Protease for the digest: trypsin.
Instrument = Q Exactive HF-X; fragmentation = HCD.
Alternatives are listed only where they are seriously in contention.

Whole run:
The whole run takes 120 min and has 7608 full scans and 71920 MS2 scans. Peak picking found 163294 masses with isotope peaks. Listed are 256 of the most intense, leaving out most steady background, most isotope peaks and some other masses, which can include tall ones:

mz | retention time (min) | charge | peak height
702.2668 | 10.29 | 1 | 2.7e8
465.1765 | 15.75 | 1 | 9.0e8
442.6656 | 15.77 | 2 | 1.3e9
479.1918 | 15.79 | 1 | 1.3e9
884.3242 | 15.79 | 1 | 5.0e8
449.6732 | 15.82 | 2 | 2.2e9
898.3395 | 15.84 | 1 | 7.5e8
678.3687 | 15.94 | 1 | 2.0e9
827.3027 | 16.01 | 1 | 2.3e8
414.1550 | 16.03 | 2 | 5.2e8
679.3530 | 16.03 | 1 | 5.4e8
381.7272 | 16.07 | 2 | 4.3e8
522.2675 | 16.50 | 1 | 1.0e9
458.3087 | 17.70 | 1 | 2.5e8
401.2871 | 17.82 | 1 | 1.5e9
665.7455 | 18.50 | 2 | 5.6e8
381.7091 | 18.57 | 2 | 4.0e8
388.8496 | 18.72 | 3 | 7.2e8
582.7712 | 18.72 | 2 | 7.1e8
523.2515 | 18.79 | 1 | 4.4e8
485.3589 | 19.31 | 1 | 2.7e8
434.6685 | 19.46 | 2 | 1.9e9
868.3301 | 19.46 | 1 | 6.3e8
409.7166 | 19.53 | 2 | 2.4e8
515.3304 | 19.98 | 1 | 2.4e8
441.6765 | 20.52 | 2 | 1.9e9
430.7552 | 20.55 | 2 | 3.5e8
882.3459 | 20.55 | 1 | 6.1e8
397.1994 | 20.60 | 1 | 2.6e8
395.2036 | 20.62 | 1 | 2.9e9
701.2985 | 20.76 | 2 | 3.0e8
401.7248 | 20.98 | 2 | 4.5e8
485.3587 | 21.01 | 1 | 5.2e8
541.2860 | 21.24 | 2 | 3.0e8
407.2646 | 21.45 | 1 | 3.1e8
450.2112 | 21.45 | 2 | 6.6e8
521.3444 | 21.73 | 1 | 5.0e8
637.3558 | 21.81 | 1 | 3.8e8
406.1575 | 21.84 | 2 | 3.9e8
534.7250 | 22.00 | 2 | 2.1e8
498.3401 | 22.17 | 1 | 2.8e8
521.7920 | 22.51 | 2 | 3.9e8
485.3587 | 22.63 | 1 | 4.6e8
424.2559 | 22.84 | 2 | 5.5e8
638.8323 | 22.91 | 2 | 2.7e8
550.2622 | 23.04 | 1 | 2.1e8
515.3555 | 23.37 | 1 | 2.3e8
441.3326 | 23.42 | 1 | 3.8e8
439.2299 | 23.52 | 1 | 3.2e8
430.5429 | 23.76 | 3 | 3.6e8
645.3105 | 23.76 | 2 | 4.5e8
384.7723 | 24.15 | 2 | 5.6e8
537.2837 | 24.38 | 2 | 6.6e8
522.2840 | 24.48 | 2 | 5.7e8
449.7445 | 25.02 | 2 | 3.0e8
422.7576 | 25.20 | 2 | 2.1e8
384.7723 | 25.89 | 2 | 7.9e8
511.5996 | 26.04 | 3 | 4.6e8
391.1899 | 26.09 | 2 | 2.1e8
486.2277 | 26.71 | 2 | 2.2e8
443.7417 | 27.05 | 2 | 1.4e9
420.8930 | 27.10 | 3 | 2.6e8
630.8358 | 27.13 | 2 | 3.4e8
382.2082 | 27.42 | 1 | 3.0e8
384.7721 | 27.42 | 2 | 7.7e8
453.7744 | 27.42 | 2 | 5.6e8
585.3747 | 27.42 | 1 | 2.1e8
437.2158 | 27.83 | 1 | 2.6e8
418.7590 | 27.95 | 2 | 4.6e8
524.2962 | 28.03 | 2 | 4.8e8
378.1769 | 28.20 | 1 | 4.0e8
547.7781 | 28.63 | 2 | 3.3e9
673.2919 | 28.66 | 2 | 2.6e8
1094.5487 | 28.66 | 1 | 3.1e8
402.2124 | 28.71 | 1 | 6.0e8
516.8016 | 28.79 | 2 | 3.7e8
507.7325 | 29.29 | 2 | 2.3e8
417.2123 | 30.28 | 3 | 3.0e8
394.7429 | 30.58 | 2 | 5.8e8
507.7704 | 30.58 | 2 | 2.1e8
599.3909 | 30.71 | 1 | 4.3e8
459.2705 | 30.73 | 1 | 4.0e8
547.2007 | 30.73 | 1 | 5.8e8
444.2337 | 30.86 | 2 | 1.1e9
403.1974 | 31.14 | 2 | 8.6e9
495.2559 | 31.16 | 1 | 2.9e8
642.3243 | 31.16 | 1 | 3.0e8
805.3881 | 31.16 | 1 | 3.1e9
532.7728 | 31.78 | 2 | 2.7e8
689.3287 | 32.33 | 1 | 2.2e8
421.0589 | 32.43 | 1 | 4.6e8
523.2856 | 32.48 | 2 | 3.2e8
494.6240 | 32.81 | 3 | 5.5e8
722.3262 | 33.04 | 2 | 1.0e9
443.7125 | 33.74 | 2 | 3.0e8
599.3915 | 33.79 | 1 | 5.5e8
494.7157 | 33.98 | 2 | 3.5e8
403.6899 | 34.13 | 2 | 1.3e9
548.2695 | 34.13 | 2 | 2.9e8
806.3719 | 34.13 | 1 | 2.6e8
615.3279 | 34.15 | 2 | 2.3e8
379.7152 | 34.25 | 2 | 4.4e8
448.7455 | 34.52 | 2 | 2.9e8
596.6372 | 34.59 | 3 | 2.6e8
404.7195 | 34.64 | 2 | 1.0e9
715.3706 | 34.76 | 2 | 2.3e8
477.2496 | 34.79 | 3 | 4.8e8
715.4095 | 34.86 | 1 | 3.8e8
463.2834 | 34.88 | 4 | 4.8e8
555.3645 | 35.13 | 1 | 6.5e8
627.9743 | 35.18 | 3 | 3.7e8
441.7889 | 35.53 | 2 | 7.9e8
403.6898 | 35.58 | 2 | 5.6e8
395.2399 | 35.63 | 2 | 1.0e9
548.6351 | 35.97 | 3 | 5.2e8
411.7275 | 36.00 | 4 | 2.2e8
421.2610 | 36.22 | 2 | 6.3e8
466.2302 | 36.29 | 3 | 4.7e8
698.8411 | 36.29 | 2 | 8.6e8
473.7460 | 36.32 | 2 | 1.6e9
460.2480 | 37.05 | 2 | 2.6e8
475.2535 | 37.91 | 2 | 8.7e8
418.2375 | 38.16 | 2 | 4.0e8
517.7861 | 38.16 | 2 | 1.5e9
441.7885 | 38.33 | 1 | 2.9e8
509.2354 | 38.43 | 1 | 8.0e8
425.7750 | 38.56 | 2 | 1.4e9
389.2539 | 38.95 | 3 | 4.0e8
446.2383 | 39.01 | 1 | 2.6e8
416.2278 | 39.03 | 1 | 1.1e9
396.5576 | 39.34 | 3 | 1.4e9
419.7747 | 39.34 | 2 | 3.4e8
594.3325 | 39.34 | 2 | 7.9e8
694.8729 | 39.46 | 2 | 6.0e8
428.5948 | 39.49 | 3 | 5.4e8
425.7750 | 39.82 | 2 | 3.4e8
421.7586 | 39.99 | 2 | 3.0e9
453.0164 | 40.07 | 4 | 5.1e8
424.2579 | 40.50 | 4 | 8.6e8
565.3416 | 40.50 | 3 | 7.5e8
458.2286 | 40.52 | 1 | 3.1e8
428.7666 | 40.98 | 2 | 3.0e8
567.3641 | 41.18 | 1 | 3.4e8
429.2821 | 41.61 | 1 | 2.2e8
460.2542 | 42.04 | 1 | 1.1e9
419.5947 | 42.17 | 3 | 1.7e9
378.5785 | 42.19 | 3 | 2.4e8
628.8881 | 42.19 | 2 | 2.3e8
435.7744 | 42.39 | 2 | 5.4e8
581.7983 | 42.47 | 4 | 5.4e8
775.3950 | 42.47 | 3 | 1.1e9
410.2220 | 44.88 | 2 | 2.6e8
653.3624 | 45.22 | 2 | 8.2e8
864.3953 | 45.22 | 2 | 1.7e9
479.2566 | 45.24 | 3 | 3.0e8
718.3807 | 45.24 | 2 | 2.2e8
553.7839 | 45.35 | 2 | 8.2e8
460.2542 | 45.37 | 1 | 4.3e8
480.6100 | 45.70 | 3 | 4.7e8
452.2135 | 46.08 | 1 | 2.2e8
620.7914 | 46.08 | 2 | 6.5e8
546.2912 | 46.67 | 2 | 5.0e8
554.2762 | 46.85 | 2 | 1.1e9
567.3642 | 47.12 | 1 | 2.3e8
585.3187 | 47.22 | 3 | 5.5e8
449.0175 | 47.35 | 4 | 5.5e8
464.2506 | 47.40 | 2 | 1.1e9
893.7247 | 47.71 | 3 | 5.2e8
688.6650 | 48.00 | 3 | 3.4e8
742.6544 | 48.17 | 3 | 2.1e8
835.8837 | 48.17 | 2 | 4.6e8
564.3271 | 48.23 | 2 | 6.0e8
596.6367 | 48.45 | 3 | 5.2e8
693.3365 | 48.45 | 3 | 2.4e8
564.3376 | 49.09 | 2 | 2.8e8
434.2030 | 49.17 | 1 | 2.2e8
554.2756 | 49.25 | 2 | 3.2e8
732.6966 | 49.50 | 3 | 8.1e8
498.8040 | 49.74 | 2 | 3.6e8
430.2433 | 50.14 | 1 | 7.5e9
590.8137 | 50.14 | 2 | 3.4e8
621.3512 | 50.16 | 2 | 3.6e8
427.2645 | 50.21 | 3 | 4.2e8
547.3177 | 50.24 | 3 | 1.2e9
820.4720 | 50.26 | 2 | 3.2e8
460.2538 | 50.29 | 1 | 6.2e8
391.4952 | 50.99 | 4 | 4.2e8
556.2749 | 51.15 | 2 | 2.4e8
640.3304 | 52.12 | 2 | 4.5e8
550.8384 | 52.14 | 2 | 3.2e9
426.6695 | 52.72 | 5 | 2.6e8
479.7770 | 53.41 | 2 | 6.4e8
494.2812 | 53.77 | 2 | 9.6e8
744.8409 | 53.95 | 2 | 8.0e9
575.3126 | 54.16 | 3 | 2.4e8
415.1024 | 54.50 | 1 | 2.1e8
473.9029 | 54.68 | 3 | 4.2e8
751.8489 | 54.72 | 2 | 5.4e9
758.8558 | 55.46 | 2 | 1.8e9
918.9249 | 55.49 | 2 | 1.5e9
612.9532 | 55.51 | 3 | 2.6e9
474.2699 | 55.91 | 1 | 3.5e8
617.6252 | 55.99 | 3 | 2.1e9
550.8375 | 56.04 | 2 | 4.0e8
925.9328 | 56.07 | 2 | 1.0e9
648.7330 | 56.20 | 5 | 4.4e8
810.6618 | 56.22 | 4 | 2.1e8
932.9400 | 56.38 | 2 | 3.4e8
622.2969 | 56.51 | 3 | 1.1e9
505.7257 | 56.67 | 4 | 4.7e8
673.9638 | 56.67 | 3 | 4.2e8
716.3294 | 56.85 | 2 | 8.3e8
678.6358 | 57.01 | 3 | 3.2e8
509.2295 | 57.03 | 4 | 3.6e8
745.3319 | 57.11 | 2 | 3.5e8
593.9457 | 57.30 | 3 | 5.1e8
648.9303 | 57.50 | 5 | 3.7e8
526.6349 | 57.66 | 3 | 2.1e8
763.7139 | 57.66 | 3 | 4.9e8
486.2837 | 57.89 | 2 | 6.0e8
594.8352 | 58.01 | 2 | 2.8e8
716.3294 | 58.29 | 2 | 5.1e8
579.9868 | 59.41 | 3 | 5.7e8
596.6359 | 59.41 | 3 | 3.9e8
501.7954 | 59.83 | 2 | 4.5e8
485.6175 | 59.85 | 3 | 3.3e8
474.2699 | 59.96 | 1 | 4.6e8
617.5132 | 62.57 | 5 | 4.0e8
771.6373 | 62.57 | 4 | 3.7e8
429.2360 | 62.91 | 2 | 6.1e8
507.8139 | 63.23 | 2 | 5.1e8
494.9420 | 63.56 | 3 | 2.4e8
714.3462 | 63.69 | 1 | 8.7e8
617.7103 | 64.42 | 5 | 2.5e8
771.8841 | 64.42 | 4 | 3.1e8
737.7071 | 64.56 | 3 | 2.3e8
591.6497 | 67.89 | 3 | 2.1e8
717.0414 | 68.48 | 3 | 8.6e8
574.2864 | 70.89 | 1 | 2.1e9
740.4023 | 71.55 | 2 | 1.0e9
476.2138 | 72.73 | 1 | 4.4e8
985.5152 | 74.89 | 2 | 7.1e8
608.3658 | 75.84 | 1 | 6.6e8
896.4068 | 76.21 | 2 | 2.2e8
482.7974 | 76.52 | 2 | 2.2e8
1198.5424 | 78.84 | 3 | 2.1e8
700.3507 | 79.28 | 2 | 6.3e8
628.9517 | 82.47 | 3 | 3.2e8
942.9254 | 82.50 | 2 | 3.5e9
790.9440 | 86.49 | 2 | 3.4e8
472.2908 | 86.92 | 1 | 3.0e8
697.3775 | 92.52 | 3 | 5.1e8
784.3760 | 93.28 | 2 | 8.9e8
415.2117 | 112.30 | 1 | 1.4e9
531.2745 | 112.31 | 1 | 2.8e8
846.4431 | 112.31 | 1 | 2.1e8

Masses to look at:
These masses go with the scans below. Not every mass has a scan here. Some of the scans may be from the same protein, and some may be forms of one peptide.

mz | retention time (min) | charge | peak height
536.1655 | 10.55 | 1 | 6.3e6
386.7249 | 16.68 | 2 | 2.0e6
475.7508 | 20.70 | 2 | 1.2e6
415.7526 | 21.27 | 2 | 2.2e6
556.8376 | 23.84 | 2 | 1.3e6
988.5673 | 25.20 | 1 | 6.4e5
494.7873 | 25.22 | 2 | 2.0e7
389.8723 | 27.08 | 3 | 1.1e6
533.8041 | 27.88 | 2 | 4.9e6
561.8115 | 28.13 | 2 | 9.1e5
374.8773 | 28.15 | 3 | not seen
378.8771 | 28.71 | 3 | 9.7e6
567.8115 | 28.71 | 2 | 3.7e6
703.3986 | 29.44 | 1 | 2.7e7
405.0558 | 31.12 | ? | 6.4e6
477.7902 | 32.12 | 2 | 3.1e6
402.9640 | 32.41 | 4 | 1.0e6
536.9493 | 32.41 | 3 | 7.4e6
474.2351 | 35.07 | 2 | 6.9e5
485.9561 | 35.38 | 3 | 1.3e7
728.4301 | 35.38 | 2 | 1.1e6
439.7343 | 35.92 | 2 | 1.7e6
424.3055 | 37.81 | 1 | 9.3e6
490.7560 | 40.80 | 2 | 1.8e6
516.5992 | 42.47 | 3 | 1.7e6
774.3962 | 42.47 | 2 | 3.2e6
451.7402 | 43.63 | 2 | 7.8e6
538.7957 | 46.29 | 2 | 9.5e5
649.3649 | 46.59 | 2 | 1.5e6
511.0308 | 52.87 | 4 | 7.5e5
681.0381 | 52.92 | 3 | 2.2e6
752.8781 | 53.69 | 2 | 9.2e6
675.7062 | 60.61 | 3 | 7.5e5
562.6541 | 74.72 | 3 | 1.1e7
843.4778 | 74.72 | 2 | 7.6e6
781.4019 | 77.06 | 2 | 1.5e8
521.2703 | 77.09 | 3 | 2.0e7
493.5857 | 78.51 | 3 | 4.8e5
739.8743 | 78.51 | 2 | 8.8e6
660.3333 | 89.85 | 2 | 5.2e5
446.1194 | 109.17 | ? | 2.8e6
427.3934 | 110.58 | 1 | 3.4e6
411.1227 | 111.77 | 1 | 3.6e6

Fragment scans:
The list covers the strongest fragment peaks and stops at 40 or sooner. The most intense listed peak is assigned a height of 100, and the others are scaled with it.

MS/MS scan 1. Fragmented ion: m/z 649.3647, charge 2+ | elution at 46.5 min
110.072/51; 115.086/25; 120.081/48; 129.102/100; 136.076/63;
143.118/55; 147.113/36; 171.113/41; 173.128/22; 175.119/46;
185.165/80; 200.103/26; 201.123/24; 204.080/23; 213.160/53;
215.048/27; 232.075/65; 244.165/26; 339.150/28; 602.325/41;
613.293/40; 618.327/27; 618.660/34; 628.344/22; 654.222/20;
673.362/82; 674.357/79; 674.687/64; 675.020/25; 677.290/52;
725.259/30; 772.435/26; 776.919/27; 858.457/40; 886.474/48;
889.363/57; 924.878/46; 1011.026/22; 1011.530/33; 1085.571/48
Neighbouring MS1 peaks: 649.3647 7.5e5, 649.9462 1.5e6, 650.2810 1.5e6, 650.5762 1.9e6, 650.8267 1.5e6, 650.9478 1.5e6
Fragment assignments: y1 (175.119), y5 (602.325), y6 (673.362), y7 (772.435), y8 (886.474), y10 (1085.571), b2 (213.160), a2 (185.165)
Candidate: LVAQNVAGQLER (high, 99%)

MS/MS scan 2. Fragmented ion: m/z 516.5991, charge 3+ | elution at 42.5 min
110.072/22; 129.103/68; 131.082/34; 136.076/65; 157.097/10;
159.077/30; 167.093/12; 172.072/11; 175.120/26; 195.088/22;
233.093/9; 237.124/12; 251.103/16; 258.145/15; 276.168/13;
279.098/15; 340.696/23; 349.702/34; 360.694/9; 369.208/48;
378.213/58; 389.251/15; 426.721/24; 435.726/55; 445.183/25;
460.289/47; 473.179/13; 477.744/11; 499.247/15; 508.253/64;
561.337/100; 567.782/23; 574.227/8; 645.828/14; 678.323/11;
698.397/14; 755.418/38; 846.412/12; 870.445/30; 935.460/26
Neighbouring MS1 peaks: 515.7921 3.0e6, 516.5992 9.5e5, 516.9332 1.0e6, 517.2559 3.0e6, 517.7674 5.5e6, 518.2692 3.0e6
Fragment assignments: y1 (175.120), y2 (276.168), y3 (389.251), y4 (460.289), y5 (561.337), y6 (698.397), y6^2 (349.702), y7 (755.418), y7^2 (378.213), y8 (870.445), y8^2 (435.726), y10^2 (567.782), y12^2 (645.828), b2 (159.077), b3 (258.145), y6-H2O^2 (340.696), y7-H2O^2 (369.208), y8-H2O^2 (426.721), y9-H2O^2 (508.253), a2 (131.082), VG-CO internal (129.103), VG internal (157.097), GH-CO internal (167.093), GH internal (195.088), YD-CO internal (251.103), YD internal (279.098), YDGH internal (473.179), immonium H (110.072), immonium Y (136.076)
Candidate: SAVGVTYDGHTALTR (high, 99%)

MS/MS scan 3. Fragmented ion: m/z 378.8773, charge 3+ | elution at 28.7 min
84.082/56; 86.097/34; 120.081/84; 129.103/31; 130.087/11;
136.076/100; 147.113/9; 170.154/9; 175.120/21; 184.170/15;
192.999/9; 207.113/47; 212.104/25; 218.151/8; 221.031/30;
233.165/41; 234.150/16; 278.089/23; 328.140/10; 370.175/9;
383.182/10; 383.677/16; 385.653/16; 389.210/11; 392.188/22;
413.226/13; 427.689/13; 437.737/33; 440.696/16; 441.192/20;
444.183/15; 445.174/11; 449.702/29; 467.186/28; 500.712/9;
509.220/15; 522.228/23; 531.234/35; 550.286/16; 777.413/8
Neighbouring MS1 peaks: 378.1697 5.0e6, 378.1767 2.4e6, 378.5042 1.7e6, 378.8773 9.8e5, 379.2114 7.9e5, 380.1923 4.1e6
Fragment assignments: y1 (175.120), y3 (413.226), y4 (550.286), y6 (777.413), y6^2 (389.210), y7^2 (437.737), a2 (233.165), immonium L/I (86.097), immonium F (120.081)
Candidate: FLPNLHTHR (high, 99%)

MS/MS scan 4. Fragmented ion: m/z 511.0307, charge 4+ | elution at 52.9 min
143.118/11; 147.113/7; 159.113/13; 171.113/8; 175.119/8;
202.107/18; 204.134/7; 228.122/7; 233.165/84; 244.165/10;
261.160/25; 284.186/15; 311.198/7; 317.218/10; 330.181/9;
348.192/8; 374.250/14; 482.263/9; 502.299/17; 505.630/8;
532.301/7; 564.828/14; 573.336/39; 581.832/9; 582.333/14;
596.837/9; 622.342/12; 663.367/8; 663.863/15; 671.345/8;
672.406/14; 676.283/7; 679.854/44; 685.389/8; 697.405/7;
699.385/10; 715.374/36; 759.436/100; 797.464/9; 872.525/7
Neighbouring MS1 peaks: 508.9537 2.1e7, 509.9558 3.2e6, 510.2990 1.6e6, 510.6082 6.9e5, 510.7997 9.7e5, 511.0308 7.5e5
Fragment assignments: y1 (147.113), y2 (244.165), y12^2 (697.405), y14^2 (797.464)
Candidate: NM[Oxidation]SVSLVEHEVIKTTLPK (low, 60%)
Probably co-isolated: FLSVAGQLGK, charge 2, m/z 510.30; its peaks: y2 (204.134), b2 (261.160), y3 (317.218), b3 (348.192), y5 (502.299), y6 (573.336), y7 (672.406), y8 (759.436), y9 (872.525)

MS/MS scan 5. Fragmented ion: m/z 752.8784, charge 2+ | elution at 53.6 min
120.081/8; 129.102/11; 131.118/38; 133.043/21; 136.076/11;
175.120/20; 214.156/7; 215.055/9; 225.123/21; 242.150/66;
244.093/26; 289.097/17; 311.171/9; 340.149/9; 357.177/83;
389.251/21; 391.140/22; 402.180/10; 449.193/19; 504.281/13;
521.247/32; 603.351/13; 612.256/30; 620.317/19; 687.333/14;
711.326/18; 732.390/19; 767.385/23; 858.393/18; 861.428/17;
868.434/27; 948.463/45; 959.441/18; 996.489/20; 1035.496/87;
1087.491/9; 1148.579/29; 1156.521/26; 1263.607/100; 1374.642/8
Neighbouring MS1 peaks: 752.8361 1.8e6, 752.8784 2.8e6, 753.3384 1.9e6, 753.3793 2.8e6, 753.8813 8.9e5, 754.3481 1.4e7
Fragment assignments: y1 (175.120), y3 (389.251), y4 (504.281), y7 (861.428), y8 (948.463), y9 (1035.496), y10 (1148.579), y11 (1263.607), b2 (242.150), b3 (357.177), y12-NH3 (1374.642), y12-H2O^2 (687.333), b2-NH3 (225.123), b3-NH3 (340.149), a2 (214.156), QD internal (244.093)
Candidate: IQDLSSDELDTLR (high, 98%)

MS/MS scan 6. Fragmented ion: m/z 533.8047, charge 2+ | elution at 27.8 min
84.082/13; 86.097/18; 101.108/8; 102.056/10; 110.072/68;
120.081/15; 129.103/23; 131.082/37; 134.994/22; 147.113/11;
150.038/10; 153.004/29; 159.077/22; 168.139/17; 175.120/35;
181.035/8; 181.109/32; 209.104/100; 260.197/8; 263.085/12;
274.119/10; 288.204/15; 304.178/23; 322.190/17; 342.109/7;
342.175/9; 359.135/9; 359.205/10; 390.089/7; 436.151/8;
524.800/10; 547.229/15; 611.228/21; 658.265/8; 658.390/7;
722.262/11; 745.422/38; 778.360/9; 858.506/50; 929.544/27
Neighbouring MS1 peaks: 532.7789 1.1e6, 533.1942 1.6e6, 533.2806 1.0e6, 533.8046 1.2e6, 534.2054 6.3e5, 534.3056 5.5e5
Fragment assignments: y1 (175.120), y3 (359.205), y6 (658.390), y7 (745.422), y8 (858.506), y9 (929.544), b2 (209.104), b3 (322.190), y3-NH3 (342.175), b3-H2O (304.178), a2 (181.109), p-H2O^2 (524.800), immonium L/I (86.097), immonium H (110.072)
Candidate: HAISTVVPSR (high, 99%)

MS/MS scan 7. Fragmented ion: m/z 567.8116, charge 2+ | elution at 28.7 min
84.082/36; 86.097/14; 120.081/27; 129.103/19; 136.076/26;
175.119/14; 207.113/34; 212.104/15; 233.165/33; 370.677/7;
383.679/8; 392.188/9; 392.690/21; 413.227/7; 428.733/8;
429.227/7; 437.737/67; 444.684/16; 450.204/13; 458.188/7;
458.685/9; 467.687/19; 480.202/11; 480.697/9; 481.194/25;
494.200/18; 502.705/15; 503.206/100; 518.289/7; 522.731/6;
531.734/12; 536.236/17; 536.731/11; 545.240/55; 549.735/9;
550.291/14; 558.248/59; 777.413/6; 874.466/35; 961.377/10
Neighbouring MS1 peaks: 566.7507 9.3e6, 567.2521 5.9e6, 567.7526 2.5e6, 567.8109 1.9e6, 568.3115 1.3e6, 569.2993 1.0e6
Same neutral mass as scan 3, in a different charge state and at about the same time. Shared peaks include scan 3's y1, y3, y4, y6 and y7^2.
Fragment assignments: y1 (175.119), y3 (413.227), y4 (550.291), y6 (777.413), y7 (874.466), y7^2 (437.737), y7-H2O^2 (428.733), y7-NH3^2 (429.227), a2 (233.165), immonium L/I (86.097), immonium F (120.081)
Candidate: FLPNLHTHR (high, 99%)

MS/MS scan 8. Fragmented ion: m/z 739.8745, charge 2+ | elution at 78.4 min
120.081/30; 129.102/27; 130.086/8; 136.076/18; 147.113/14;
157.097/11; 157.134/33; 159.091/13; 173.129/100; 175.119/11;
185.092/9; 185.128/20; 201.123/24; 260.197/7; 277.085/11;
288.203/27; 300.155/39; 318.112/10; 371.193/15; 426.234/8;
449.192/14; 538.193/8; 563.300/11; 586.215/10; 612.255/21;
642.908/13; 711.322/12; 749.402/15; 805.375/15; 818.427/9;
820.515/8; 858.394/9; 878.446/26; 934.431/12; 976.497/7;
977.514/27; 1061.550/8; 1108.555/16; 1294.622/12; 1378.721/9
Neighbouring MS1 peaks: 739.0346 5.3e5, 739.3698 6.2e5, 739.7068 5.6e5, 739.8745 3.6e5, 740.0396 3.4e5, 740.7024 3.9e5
Fragment assignments: y1 (147.113), y2 (260.197), y5 (563.300), y7 (749.402), y8 (878.446), y9 (977.514), y10 (1108.555), y12 (1294.622), b2 (185.128), b3 (300.155), b4 (371.193), y1-H2O (129.102), y1-NH3 (130.086), a2 (157.134), DAM internal (318.112)
Candidate: ALDAMVESVTDSLK (high, 99%)

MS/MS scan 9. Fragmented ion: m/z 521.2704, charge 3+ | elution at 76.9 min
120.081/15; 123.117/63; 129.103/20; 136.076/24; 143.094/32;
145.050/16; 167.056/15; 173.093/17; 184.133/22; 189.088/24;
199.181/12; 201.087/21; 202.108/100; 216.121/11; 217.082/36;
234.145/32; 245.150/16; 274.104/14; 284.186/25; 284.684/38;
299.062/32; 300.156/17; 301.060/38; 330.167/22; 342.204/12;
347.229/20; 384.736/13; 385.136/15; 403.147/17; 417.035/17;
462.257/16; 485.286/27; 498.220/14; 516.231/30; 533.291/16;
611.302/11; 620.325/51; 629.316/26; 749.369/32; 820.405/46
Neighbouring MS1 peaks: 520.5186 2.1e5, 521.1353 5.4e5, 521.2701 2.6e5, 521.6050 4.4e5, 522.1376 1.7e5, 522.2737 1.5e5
Fragment assignments: y2 (234.145), y3 (347.229), y4 (462.257), y5 (533.291), y6 (620.325), y7 (749.369), y8 (820.405), b2 (217.082), b3 (330.167), b6 (629.316), y1-H2O (129.103), b6-H2O (611.302), a2 (189.088), SAD internal (274.104), IDA internal (300.156), LID internal (342.204), ESAD internal (403.147)
Candidate: SELIDAIAESADISK (high, 99%)

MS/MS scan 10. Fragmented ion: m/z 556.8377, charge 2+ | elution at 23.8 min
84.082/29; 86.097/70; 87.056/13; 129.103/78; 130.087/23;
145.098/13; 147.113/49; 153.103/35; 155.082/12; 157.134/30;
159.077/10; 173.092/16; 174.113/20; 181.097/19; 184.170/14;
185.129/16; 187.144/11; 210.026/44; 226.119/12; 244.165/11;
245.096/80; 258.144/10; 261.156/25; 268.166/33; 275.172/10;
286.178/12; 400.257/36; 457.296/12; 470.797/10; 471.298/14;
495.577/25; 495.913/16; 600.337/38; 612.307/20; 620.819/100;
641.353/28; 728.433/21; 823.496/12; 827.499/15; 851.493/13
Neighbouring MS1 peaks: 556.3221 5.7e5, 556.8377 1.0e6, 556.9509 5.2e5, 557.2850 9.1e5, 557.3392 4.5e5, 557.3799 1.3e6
Fragment assignments: y1 (147.113), y2 (275.172), y5 (600.337), y6 (728.433), y7 (827.499), y8^2 (470.797), b2 (173.092), b3 (286.178), y1-H2O (129.103), y1-NH3 (130.087), y2-NH3 (258.144), b2-H2O (155.082), b3-H2O (268.166), a2 (145.098), immonium K-NH3 (84.082), immonium L/I (86.097)
Candidate: ATIVKPVEQK (high, 99%)

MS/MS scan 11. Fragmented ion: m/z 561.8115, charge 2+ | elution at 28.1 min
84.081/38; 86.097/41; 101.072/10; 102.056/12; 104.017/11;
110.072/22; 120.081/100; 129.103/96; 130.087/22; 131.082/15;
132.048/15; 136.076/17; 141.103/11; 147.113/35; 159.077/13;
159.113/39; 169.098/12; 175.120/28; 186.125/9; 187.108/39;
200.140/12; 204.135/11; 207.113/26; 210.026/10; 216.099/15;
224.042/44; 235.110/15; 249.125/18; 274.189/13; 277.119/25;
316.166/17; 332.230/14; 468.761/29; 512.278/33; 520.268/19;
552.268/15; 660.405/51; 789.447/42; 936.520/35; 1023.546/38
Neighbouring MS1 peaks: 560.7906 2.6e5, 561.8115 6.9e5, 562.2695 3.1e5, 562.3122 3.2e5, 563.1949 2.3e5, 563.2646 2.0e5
Fragment assignments: y1 (147.113), y3 (332.230), y6 (660.405), y7 (789.447), y8 (936.520), y8^2 (468.761), y9 (1023.546), y9^2 (512.278), b2 (187.108), y1-H2O (129.103), y1-NH3 (130.087), b2-H2O (169.098), b3-H2O (316.166), a2 (159.113), GK internal (186.125), SF-CO internal (207.113), SF internal (235.110), FE-CO internal (249.125), FE internal (277.119), immonium K-NH3 (84.081), immonium Q (101.072), immonium E (102.056), immonium F (120.081)
Candidate: VSFEVTQGKK (high, 99%)

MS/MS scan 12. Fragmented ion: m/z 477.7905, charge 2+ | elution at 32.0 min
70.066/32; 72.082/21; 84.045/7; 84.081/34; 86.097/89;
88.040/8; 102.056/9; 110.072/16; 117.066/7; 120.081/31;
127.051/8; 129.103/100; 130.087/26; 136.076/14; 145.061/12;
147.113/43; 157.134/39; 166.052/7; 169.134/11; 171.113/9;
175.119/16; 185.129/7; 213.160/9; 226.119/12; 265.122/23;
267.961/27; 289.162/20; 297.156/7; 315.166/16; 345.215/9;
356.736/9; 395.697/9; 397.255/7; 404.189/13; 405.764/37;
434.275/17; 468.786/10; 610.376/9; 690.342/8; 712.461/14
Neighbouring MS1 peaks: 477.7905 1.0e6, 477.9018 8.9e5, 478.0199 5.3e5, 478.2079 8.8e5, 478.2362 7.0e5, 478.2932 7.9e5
Fragment assignments: y1 (147.113), y7^2 (405.764), y8^2 (434.275), b2 (145.061), y1-H2O (129.103), y1-NH3 (130.087), y7-NH3^2 (397.255), b2-H2O (127.051), a2 (117.066), p-H2O^2 (468.786), immonium K-NH3 (84.081), immonium L/I (86.097), immonium H (110.072)
Candidate: SGHTLK[Methyl]IGK (very low, 35%)

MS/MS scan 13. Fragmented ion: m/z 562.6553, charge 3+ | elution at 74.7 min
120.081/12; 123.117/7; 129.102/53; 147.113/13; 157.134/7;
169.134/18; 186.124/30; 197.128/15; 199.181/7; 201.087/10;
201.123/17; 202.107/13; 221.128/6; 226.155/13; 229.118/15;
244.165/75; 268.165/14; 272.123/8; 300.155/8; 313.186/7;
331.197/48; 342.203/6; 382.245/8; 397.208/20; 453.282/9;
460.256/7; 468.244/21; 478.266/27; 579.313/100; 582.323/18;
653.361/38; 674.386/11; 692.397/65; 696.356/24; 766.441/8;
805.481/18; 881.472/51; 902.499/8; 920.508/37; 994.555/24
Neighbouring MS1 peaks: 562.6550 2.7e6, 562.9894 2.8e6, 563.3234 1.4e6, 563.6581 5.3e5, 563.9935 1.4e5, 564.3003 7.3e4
Fragment assignments: y1 (147.113), y2 (244.165), y3 (331.197), y4 (478.266), y5 (579.313), y6 (692.397), y7 (805.481), y8 (920.508), b2 (186.124), b4 (382.245), b5 (453.282), b6 (582.323), b7 (653.361), b8 (766.441), b9 (881.472), b10 (994.555), y1-H2O (129.102), y2-H2O (226.155), y3-H2O (313.186), y4-H2O (460.256), y6-H2O (674.386), y8-H2O (902.499), PV-CO internal (169.134), PV internal (197.128), AE internal (201.087), ID-CO internal (201.123), ID internal (229.118), PVA internal (268.165), AEA internal (272.123), VAE internal (300.155), IDL internal (342.203), PVAE internal (397.208), PVAEA internal (468.244), immonium F (120.081)
Candidate: GKPVAEAIDLLTFSPK (high, 99%)

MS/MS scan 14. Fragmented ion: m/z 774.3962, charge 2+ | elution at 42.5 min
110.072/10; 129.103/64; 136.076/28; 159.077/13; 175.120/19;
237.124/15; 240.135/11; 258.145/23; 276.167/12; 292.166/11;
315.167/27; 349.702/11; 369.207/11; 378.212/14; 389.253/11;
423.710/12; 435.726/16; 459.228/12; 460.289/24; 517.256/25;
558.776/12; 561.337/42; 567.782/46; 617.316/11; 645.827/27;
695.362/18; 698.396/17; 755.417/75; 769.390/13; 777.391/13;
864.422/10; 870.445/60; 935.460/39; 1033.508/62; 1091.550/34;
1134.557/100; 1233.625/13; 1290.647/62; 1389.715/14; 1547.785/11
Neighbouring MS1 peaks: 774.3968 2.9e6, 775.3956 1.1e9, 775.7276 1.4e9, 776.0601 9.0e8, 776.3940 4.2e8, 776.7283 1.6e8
The same neutral mass as scan 2, at another charge and at about the same time. Recurring here: that scan's y5, y6, y7, y7^2, y8, y8^2, y10^2 and y12^2.
Fragment assignments: y1 (175.120), y2 (276.167), y3 (389.253), y4 (460.289), y5 (561.337), y6 (698.396), y7 (755.417), y7^2 (378.212), y8 (870.445), y8^2 (435.726), y9 (1033.508), y9^2 (517.256), y10 (1134.557), y10^2 (567.782), y11 (1233.625), y11^2 (617.316), y12 (1290.647), y12^2 (645.827), y13 (1389.715), y13^2 (695.362), b2 (159.077), b3 (258.145), b4 (315.167), y7-H2O^2 (369.207), y10-H2O^2 (558.776), b3-H2O (240.135), p (1547.785), immonium H (110.072), immonium Y (136.076)
Candidate: SAVGVTYDGHTALTR (high, 99%)

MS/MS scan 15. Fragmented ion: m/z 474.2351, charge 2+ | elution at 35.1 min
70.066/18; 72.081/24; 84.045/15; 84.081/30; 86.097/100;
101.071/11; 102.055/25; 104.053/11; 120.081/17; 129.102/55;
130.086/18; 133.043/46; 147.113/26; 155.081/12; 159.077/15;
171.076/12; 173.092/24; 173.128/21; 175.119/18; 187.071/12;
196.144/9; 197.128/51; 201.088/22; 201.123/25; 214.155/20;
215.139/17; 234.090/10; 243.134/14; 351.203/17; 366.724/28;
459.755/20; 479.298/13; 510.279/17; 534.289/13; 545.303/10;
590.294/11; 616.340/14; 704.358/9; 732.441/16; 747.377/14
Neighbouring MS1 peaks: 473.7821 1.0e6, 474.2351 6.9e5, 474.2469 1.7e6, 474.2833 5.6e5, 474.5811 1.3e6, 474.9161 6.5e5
Fragment assignments: y1 (175.119), y5 (616.340), y6 (747.377), b2 (201.088), a1 (102.055), a2 (173.092), immonium E-H2O (84.045), immonium L/I (86.097), immonium Q (101.071), immonium M (104.053)
Candidate: EAMEAQIR (low, 40%) / EAMEAVAAR (very low, 10%)

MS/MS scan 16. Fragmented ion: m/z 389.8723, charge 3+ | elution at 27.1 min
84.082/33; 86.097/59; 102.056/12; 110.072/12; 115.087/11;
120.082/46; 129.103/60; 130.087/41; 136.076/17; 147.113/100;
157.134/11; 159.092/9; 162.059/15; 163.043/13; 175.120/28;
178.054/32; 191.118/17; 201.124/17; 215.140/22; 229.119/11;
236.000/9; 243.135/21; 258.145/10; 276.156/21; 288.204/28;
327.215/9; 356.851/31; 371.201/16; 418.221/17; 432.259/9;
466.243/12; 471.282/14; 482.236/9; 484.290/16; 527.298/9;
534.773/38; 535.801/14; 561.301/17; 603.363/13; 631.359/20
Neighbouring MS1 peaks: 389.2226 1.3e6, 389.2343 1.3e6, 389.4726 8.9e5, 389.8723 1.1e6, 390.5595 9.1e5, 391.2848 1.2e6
Fragment assignments: y1 (175.120), y3 (418.221), y7^2 (466.243), y8^2 (534.773), y8^3 (356.851), immonium L/I (86.097), immonium E (102.056), immonium H (110.072), immonium W (159.092)
Candidate: VHRLEDWGR (medium, 70%)

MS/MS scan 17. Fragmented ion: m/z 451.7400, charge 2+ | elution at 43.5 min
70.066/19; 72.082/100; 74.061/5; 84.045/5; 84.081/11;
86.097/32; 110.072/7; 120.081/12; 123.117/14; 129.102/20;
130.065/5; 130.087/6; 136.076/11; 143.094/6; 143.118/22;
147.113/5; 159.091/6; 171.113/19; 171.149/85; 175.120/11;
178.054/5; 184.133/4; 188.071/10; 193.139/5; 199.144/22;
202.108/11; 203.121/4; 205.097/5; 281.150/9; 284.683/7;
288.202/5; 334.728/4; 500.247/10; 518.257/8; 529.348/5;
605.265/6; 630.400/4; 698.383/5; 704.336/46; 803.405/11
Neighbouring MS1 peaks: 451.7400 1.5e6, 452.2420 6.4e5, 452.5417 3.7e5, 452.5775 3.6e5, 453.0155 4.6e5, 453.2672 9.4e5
Fragment assignments: y1 (205.097), y4 (605.265), y5 (704.336), y6 (803.405), b2 (199.144), b6 (698.383), a2 (171.149), VRED internal (500.247), immonium V (72.082), immonium E-H2O (84.045), immonium W (159.091)
Candidate: VVVREDW (medium, 70%)

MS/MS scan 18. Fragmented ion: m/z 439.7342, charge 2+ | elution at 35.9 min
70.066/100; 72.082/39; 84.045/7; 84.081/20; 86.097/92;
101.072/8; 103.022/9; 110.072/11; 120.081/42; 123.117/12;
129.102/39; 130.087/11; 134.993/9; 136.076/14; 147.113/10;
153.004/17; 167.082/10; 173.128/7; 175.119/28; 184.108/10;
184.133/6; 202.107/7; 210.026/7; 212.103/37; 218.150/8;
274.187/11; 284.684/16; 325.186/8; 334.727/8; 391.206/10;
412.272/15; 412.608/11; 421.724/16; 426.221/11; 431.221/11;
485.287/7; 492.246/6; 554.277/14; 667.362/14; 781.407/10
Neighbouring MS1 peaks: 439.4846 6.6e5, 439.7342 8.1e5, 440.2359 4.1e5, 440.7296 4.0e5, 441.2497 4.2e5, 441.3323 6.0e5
Fragment assignments: y1 (175.119), y3 (426.221), y4 (554.277), y5 (667.362), y6 (781.407), y6^2 (391.206), b2 (212.103), b3 (325.186), a2 (184.108), p-NH3^2 (431.221), immonium P (70.066), immonium Q-NH3 (84.045), immonium L/I (86.097), immonium Q (101.072), immonium H (110.072)
Candidate: PNLQNHR (high, 98%)

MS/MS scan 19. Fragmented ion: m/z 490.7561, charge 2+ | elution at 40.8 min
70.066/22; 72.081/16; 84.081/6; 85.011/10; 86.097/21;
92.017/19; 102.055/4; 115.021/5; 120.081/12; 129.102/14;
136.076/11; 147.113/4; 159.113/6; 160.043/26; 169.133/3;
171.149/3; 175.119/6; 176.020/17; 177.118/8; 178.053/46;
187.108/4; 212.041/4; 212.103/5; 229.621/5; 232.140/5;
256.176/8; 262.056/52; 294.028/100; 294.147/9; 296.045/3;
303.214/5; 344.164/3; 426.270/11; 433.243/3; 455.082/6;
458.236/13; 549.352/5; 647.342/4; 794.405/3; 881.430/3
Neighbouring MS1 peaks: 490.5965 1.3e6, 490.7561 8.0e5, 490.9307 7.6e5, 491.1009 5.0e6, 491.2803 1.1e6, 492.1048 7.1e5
Fragment assignments: y1 (147.113), y4 (433.243), y6 (647.342), y7 (794.405), y8 (881.430), b2 (187.108), y1-H2O (129.102), a2 (159.113), immonium V (72.081), immonium K-NH3 (84.081), immonium F (120.081)
Candidate: VSFDVTQGK (fairly high, 90%)

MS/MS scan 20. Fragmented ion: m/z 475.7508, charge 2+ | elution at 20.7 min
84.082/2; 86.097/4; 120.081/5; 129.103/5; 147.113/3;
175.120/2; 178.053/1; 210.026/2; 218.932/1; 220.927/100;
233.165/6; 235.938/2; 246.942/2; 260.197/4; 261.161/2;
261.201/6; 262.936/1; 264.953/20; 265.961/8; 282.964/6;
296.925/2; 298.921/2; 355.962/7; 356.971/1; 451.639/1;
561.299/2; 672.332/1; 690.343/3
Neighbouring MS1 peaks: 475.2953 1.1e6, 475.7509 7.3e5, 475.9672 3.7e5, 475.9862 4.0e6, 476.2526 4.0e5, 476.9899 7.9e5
Fragment assignments: y1 (147.113), y6 (561.299), y7 (690.343), b2 (261.161), y1-H2O (129.103), y7-H2O (672.332), a2 (233.165), immonium K-NH3 (84.082), immonium L/I (86.097), immonium F (120.081)
Candidate: FLEGGDKGK (fairly high, 90%)

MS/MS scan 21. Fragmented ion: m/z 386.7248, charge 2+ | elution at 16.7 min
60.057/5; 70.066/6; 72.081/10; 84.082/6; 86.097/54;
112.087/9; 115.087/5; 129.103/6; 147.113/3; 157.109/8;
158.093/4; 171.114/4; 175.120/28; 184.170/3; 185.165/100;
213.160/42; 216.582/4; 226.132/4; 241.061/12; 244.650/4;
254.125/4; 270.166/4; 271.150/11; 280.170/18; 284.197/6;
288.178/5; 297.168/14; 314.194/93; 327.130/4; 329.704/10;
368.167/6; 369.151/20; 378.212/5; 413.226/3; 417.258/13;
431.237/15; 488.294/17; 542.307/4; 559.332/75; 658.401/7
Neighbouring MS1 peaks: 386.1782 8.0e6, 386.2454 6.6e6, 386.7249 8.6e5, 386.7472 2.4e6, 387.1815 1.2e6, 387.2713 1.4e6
Fragment assignments: y1 (175.120), y4 (431.237), y5 (559.332), y5^2 (280.170), y1-H2O (157.109), y1-NH3 (158.093), y4-H2O (413.226), y5-NH3 (542.307), a2 (115.087), p-NH3^2 (378.212), immonium K-NH3 (84.082), immonium R-NH3 (112.087)
Candidate: AAAKAQGR (low, 55%)

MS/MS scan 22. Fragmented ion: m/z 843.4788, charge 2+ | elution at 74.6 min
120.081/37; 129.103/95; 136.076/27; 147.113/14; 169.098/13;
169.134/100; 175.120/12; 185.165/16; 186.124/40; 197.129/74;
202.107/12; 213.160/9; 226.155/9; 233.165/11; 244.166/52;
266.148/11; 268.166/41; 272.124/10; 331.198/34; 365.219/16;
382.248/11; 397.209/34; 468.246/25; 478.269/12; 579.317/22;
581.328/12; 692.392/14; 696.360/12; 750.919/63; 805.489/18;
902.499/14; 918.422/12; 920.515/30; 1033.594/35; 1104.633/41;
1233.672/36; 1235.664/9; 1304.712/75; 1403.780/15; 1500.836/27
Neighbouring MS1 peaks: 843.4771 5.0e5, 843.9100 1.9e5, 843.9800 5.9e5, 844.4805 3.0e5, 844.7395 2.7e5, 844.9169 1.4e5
Same neutral mass as scan 13, at another charge and at about the same time. Recurring here: that scan's y1, y2, y3, y4, y5, y6, y7 and y8.
Fragment assignments: y1 (147.113), y2 (244.166), y3 (331.198), y4 (478.269), y5 (579.317), y6 (692.392), y7 (805.489), y8 (920.515), y9 (1033.594), y10 (1104.633), y11 (1233.672), y12 (1304.712), y13 (1403.780), y14 (1500.836), y14^2 (750.919), b2 (186.124), b4 (382.248), y1-H2O (129.103), y2-H2O (226.155), y8-H2O (902.499), b2-NH3 (169.098), b3-NH3 (266.148), b4-NH3 (365.219), PV-CO internal (169.134), PV internal (197.129), PVA internal (268.166), AEA internal (272.124), PVAE internal (397.209), PVAEA internal (468.246), PVAEAI internal (581.328), immonium F (120.081)
Candidate: GKPVAEAIDLLTFSPK (high, 99%)

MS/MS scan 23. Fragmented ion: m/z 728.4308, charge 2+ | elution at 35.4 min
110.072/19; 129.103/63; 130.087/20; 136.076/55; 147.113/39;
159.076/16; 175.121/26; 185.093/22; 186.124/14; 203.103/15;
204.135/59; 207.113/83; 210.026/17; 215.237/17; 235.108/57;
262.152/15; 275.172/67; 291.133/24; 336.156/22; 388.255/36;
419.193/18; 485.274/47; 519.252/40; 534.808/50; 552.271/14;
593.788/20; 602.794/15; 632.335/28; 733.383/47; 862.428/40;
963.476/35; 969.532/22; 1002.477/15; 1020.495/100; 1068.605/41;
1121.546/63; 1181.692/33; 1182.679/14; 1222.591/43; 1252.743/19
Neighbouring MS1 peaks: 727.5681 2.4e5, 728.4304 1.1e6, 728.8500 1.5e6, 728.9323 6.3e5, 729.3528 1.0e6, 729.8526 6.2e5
Fragment assignments: y1 (147.113), y2 (204.135), y3 (275.172), y4 (388.255), b8 (969.532), b8^2 (485.274), b9 (1068.605), b9^2 (534.808), b10 (1181.692), y1-H2O (129.103), y1-NH3 (130.087), y2-H2O (186.124)
Candidate: IKRDDEVIVIAGK (fairly high, 90%)

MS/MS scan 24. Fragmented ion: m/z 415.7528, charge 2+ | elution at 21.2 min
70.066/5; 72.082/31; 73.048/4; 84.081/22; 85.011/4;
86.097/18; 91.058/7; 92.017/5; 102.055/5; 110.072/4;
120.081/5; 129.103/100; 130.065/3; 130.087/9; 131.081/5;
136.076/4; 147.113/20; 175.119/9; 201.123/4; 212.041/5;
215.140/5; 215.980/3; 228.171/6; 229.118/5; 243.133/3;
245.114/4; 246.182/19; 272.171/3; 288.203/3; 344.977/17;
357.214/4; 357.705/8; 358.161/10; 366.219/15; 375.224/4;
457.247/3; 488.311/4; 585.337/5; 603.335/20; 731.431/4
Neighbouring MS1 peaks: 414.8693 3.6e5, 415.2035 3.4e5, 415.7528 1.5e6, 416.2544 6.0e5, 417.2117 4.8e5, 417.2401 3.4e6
Fragment assignments: y1 (147.113), y2 (246.182), y3 (375.224), y4 (488.311), y5 (603.335), y6 (731.431), y6^2 (366.219), b2 (228.171), y1-H2O (129.103), y1-NH3 (130.087), y3-H2O (357.214), y6-NH3^2 (357.705), DIE internal (358.161), immonium V (72.082), immonium K-NH3 (84.081), immonium L/I (86.097), immonium E (102.055)
Candidate: VKDIEVK (fairly high, 90%)

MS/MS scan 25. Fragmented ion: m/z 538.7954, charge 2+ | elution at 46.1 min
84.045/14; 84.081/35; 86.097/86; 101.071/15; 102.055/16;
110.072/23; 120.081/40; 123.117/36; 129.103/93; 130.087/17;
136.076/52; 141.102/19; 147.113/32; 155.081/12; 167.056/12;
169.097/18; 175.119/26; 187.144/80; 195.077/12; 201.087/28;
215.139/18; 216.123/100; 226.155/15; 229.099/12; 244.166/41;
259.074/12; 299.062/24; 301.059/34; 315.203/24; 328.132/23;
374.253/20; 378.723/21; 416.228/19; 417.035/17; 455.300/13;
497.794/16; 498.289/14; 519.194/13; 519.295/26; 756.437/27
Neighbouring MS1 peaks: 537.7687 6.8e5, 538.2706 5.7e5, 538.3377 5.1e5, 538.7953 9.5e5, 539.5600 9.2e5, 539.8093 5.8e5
Fragment assignments: y1 (147.113), y2 (244.166), y3 (315.203), y1-H2O (129.103), y1-NH3 (130.087), y2-H2O (226.155), b2-NH3 (259.074), b4-NH3 (519.194), a1 (101.071), immonium Q-NH3 (84.045), immonium K-NH3 (84.081), immonium L/I (86.097)
Candidate: QM[Oxidation]IM[Oxidation]ILAPK (fairly high, 90%)

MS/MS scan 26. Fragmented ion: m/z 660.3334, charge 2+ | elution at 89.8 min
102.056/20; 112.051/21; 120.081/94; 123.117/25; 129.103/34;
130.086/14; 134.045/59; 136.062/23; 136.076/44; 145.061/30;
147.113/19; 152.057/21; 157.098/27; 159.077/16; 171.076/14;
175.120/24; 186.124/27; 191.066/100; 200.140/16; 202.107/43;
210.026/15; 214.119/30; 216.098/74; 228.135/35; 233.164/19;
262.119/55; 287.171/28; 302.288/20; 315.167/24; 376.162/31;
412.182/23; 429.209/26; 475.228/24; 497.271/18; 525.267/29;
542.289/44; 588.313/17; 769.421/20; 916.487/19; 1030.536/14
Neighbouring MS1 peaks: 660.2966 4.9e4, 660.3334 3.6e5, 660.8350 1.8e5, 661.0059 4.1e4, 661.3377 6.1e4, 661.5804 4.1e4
Fragment assignments: -
Candidate: none found

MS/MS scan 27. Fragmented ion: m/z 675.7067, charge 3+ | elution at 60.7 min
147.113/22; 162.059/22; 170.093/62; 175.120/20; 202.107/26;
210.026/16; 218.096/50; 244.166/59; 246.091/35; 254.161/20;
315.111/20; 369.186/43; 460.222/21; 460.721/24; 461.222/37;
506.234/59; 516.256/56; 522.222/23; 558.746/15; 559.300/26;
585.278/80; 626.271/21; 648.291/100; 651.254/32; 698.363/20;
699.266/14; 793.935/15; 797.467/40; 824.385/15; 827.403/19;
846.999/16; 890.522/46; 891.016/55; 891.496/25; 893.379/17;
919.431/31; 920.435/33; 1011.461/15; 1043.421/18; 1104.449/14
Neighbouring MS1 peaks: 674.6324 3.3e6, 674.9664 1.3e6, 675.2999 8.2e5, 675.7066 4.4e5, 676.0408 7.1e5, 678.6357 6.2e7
Fragment assignments: y1 (147.113), y2 (244.166), y14^2 (797.467), y15^2 (846.999), y16^2 (890.522), b2 (246.091), b3-H2O (315.111), a2 (218.096), y16^2+i (891.016)
Candidate: NMSVSLVEHEVIKTTLPK (fairly high, 90%)

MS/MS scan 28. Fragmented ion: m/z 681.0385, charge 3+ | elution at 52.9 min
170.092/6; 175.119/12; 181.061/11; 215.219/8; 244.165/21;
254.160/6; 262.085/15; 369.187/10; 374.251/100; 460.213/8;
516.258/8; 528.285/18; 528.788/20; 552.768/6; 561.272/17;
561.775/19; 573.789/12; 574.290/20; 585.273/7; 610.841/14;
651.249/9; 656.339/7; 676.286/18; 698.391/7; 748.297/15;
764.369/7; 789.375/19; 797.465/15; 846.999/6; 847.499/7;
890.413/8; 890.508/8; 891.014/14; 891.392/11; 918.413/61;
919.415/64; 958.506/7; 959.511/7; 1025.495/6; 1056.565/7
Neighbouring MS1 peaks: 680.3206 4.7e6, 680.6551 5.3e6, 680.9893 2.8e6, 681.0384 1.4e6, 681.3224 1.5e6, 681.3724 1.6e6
Compared with scan 27, the neutral mass is about 16.00 Da heavier. Recurring here: scan 27's y2, y14^2, y15^2 and y16^2. Moved by the same mass: scan 27's b2 to 262.085.
Fragment assignments: y2 (244.165), y14^2 (797.465), y15^2 (846.999), y16^2 (890.508), b2 (262.085), y15^2+i (847.499), y16^2+i (891.014)
Candidate: NM[Oxidation]SVSLVEHEVIKTTLPK (low, 60%)

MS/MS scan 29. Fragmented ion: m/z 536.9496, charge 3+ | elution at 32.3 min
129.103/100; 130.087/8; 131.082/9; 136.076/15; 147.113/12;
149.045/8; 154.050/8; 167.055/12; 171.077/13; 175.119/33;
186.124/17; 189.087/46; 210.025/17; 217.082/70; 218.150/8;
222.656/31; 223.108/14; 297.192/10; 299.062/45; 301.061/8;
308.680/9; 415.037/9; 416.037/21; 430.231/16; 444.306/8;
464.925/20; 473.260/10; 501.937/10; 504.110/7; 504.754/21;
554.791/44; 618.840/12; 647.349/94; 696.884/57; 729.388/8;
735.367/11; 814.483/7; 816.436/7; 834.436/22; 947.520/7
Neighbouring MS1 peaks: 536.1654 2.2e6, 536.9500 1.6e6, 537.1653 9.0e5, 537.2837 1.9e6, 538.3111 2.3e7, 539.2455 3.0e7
Fragment assignments: y1 (175.119), y3 (444.306), y3^2 (222.656), y5^2 (308.680), y8^2 (473.260), y9^2 (554.791), y10^2 (618.840), y11^2 (647.349), y12^2 (696.884), y12^3 (464.925), b2 (217.082), a2 (189.087), GK internal (186.124), immonium Y (136.076)
Candidate: SEVGKYTVEGDLRR (high, 99%)

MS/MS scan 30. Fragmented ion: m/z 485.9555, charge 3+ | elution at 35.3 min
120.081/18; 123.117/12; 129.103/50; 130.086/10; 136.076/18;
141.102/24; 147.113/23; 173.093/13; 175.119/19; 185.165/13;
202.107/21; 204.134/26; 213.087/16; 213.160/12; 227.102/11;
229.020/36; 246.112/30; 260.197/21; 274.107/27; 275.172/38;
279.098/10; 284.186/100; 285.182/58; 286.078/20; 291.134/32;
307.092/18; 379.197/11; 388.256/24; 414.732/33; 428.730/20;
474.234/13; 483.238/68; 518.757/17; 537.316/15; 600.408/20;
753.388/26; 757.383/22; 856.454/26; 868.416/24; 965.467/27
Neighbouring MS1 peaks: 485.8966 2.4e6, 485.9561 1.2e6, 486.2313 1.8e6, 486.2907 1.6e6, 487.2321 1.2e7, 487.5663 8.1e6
The same neutral mass as scan 23, at another charge and at about the same time. The peaks in common include that scan's y1, y2, y3 and y4.
Fragment assignments: y1 (147.113), y2 (204.134), y3 (275.172), y4 (388.256), y6 (600.408), b6 (757.383), b6^2 (379.197), b7 (856.454), b7^2 (428.730), y1-H2O (129.103), y1-NH3 (130.086)
Candidate: IKRDDEVIVIAGK (high, 99%)

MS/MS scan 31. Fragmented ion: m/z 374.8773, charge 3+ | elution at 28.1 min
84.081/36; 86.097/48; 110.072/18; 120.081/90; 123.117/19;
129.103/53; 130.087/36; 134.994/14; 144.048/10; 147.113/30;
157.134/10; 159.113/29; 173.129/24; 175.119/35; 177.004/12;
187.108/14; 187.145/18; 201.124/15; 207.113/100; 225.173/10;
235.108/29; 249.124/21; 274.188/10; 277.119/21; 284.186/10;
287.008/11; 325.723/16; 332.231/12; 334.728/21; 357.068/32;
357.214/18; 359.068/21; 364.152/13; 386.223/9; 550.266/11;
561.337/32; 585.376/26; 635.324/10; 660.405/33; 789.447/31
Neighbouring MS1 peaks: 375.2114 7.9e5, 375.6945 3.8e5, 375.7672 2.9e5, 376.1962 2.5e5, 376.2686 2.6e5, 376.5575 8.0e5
The same neutral mass as scan 11, in a different charge state and at about the same time. The peaks in common include scan 11's b2, y1, y3, y6 and y7.
Fragment assignments: y1 (147.113), y3 (332.231), y5 (561.337), y6 (660.405), y7 (789.447), b2 (187.108), y1-H2O (129.103), y1-NH3 (130.087), y7-H2O^2 (386.223), a2 (159.113), SFE internal (364.152), immonium K-NH3 (84.081), immonium F (120.081)
Candidate: VSFEVTQGKK (high, 99%)

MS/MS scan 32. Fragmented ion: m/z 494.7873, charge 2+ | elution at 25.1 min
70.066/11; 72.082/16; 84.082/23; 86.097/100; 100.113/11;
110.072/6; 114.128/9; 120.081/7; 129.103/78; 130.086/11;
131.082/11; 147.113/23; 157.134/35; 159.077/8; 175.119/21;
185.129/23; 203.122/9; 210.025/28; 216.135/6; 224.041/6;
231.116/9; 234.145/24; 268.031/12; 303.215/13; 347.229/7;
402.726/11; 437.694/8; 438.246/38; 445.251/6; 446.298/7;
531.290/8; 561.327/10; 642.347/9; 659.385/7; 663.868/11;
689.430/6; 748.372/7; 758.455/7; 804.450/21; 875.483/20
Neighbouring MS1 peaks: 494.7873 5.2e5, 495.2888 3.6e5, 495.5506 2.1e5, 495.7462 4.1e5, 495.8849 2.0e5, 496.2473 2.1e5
Fragment assignments: y1 (147.113), y2 (234.145), y3 (347.229), y4 (446.298), y5 (561.327), y7 (804.450), y7^2 (402.726), y8 (875.483), y8^2 (438.246), b2 (185.129), b6 (642.347), y1-H2O (129.103), y1-NH3 (130.086), y2-H2O (216.135), a2 (157.134), immonium V (72.082), immonium K-NH3 (84.082), immonium L/I (86.097)
Candidate: IADKDVLSK (high, 99%)

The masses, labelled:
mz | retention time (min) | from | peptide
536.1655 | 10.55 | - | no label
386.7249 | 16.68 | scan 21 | AAAKAQGR (uncertain)
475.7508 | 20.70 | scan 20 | FLEGGDKGK
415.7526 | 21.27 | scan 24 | VKDIEVK
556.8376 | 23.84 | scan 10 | ATIVKPVEQK
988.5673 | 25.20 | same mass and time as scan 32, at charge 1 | IADKDVLSK
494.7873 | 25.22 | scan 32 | IADKDVLSK
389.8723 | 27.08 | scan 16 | VHRLEDWGR (uncertain)
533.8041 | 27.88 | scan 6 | HAISTVVPSR
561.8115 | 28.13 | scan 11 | VSFEVTQGKK
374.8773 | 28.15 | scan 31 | VSFEVTQGKK
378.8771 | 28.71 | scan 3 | FLPNLHTHR
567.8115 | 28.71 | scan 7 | FLPNLHTHR
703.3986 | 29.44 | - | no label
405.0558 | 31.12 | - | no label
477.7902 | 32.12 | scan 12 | SGHTLK[Methyl]IGK (only a guess)
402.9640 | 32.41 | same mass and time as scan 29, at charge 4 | SEVGKYTVEGDLRR
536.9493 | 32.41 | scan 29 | SEVGKYTVEGDLRR
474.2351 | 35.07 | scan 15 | EAMEAQIR (only a guess)
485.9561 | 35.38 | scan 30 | IKRDDEVIVIAGK
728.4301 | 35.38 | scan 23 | IKRDDEVIVIAGK
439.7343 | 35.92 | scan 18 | PNLQNHR
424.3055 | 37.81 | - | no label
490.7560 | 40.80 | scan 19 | VSFDVTQGK
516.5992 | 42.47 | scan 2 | SAVGVTYDGHTALTR
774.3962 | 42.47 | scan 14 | SAVGVTYDGHTALTR
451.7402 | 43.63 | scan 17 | VVVREDW (uncertain)
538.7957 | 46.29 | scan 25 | QM[Oxidation]IM[Oxidation]ILAPK
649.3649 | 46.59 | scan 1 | LVAQNVAGQLER
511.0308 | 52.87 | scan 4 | NM[Oxidation]SVSLVEHEVIKTTLPK (uncertain)
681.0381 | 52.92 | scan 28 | NM[Oxidation]SVSLVEHEVIKTTLPK (uncertain)
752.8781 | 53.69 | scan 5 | IQDLSSDELDTLR
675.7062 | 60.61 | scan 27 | NMSVSLVEHEVIKTTLPK
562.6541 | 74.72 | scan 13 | GKPVAEAIDLLTFSPK
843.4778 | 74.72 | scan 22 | GKPVAEAIDLLTFSPK
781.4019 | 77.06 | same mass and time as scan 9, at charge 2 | SELIDAIAESADISK
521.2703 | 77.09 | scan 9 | SELIDAIAESADISK
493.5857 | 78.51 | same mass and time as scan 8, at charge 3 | ALDAMVESVTDSLK
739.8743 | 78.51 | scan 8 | ALDAMVESVTDSLK
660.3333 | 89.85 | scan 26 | no label
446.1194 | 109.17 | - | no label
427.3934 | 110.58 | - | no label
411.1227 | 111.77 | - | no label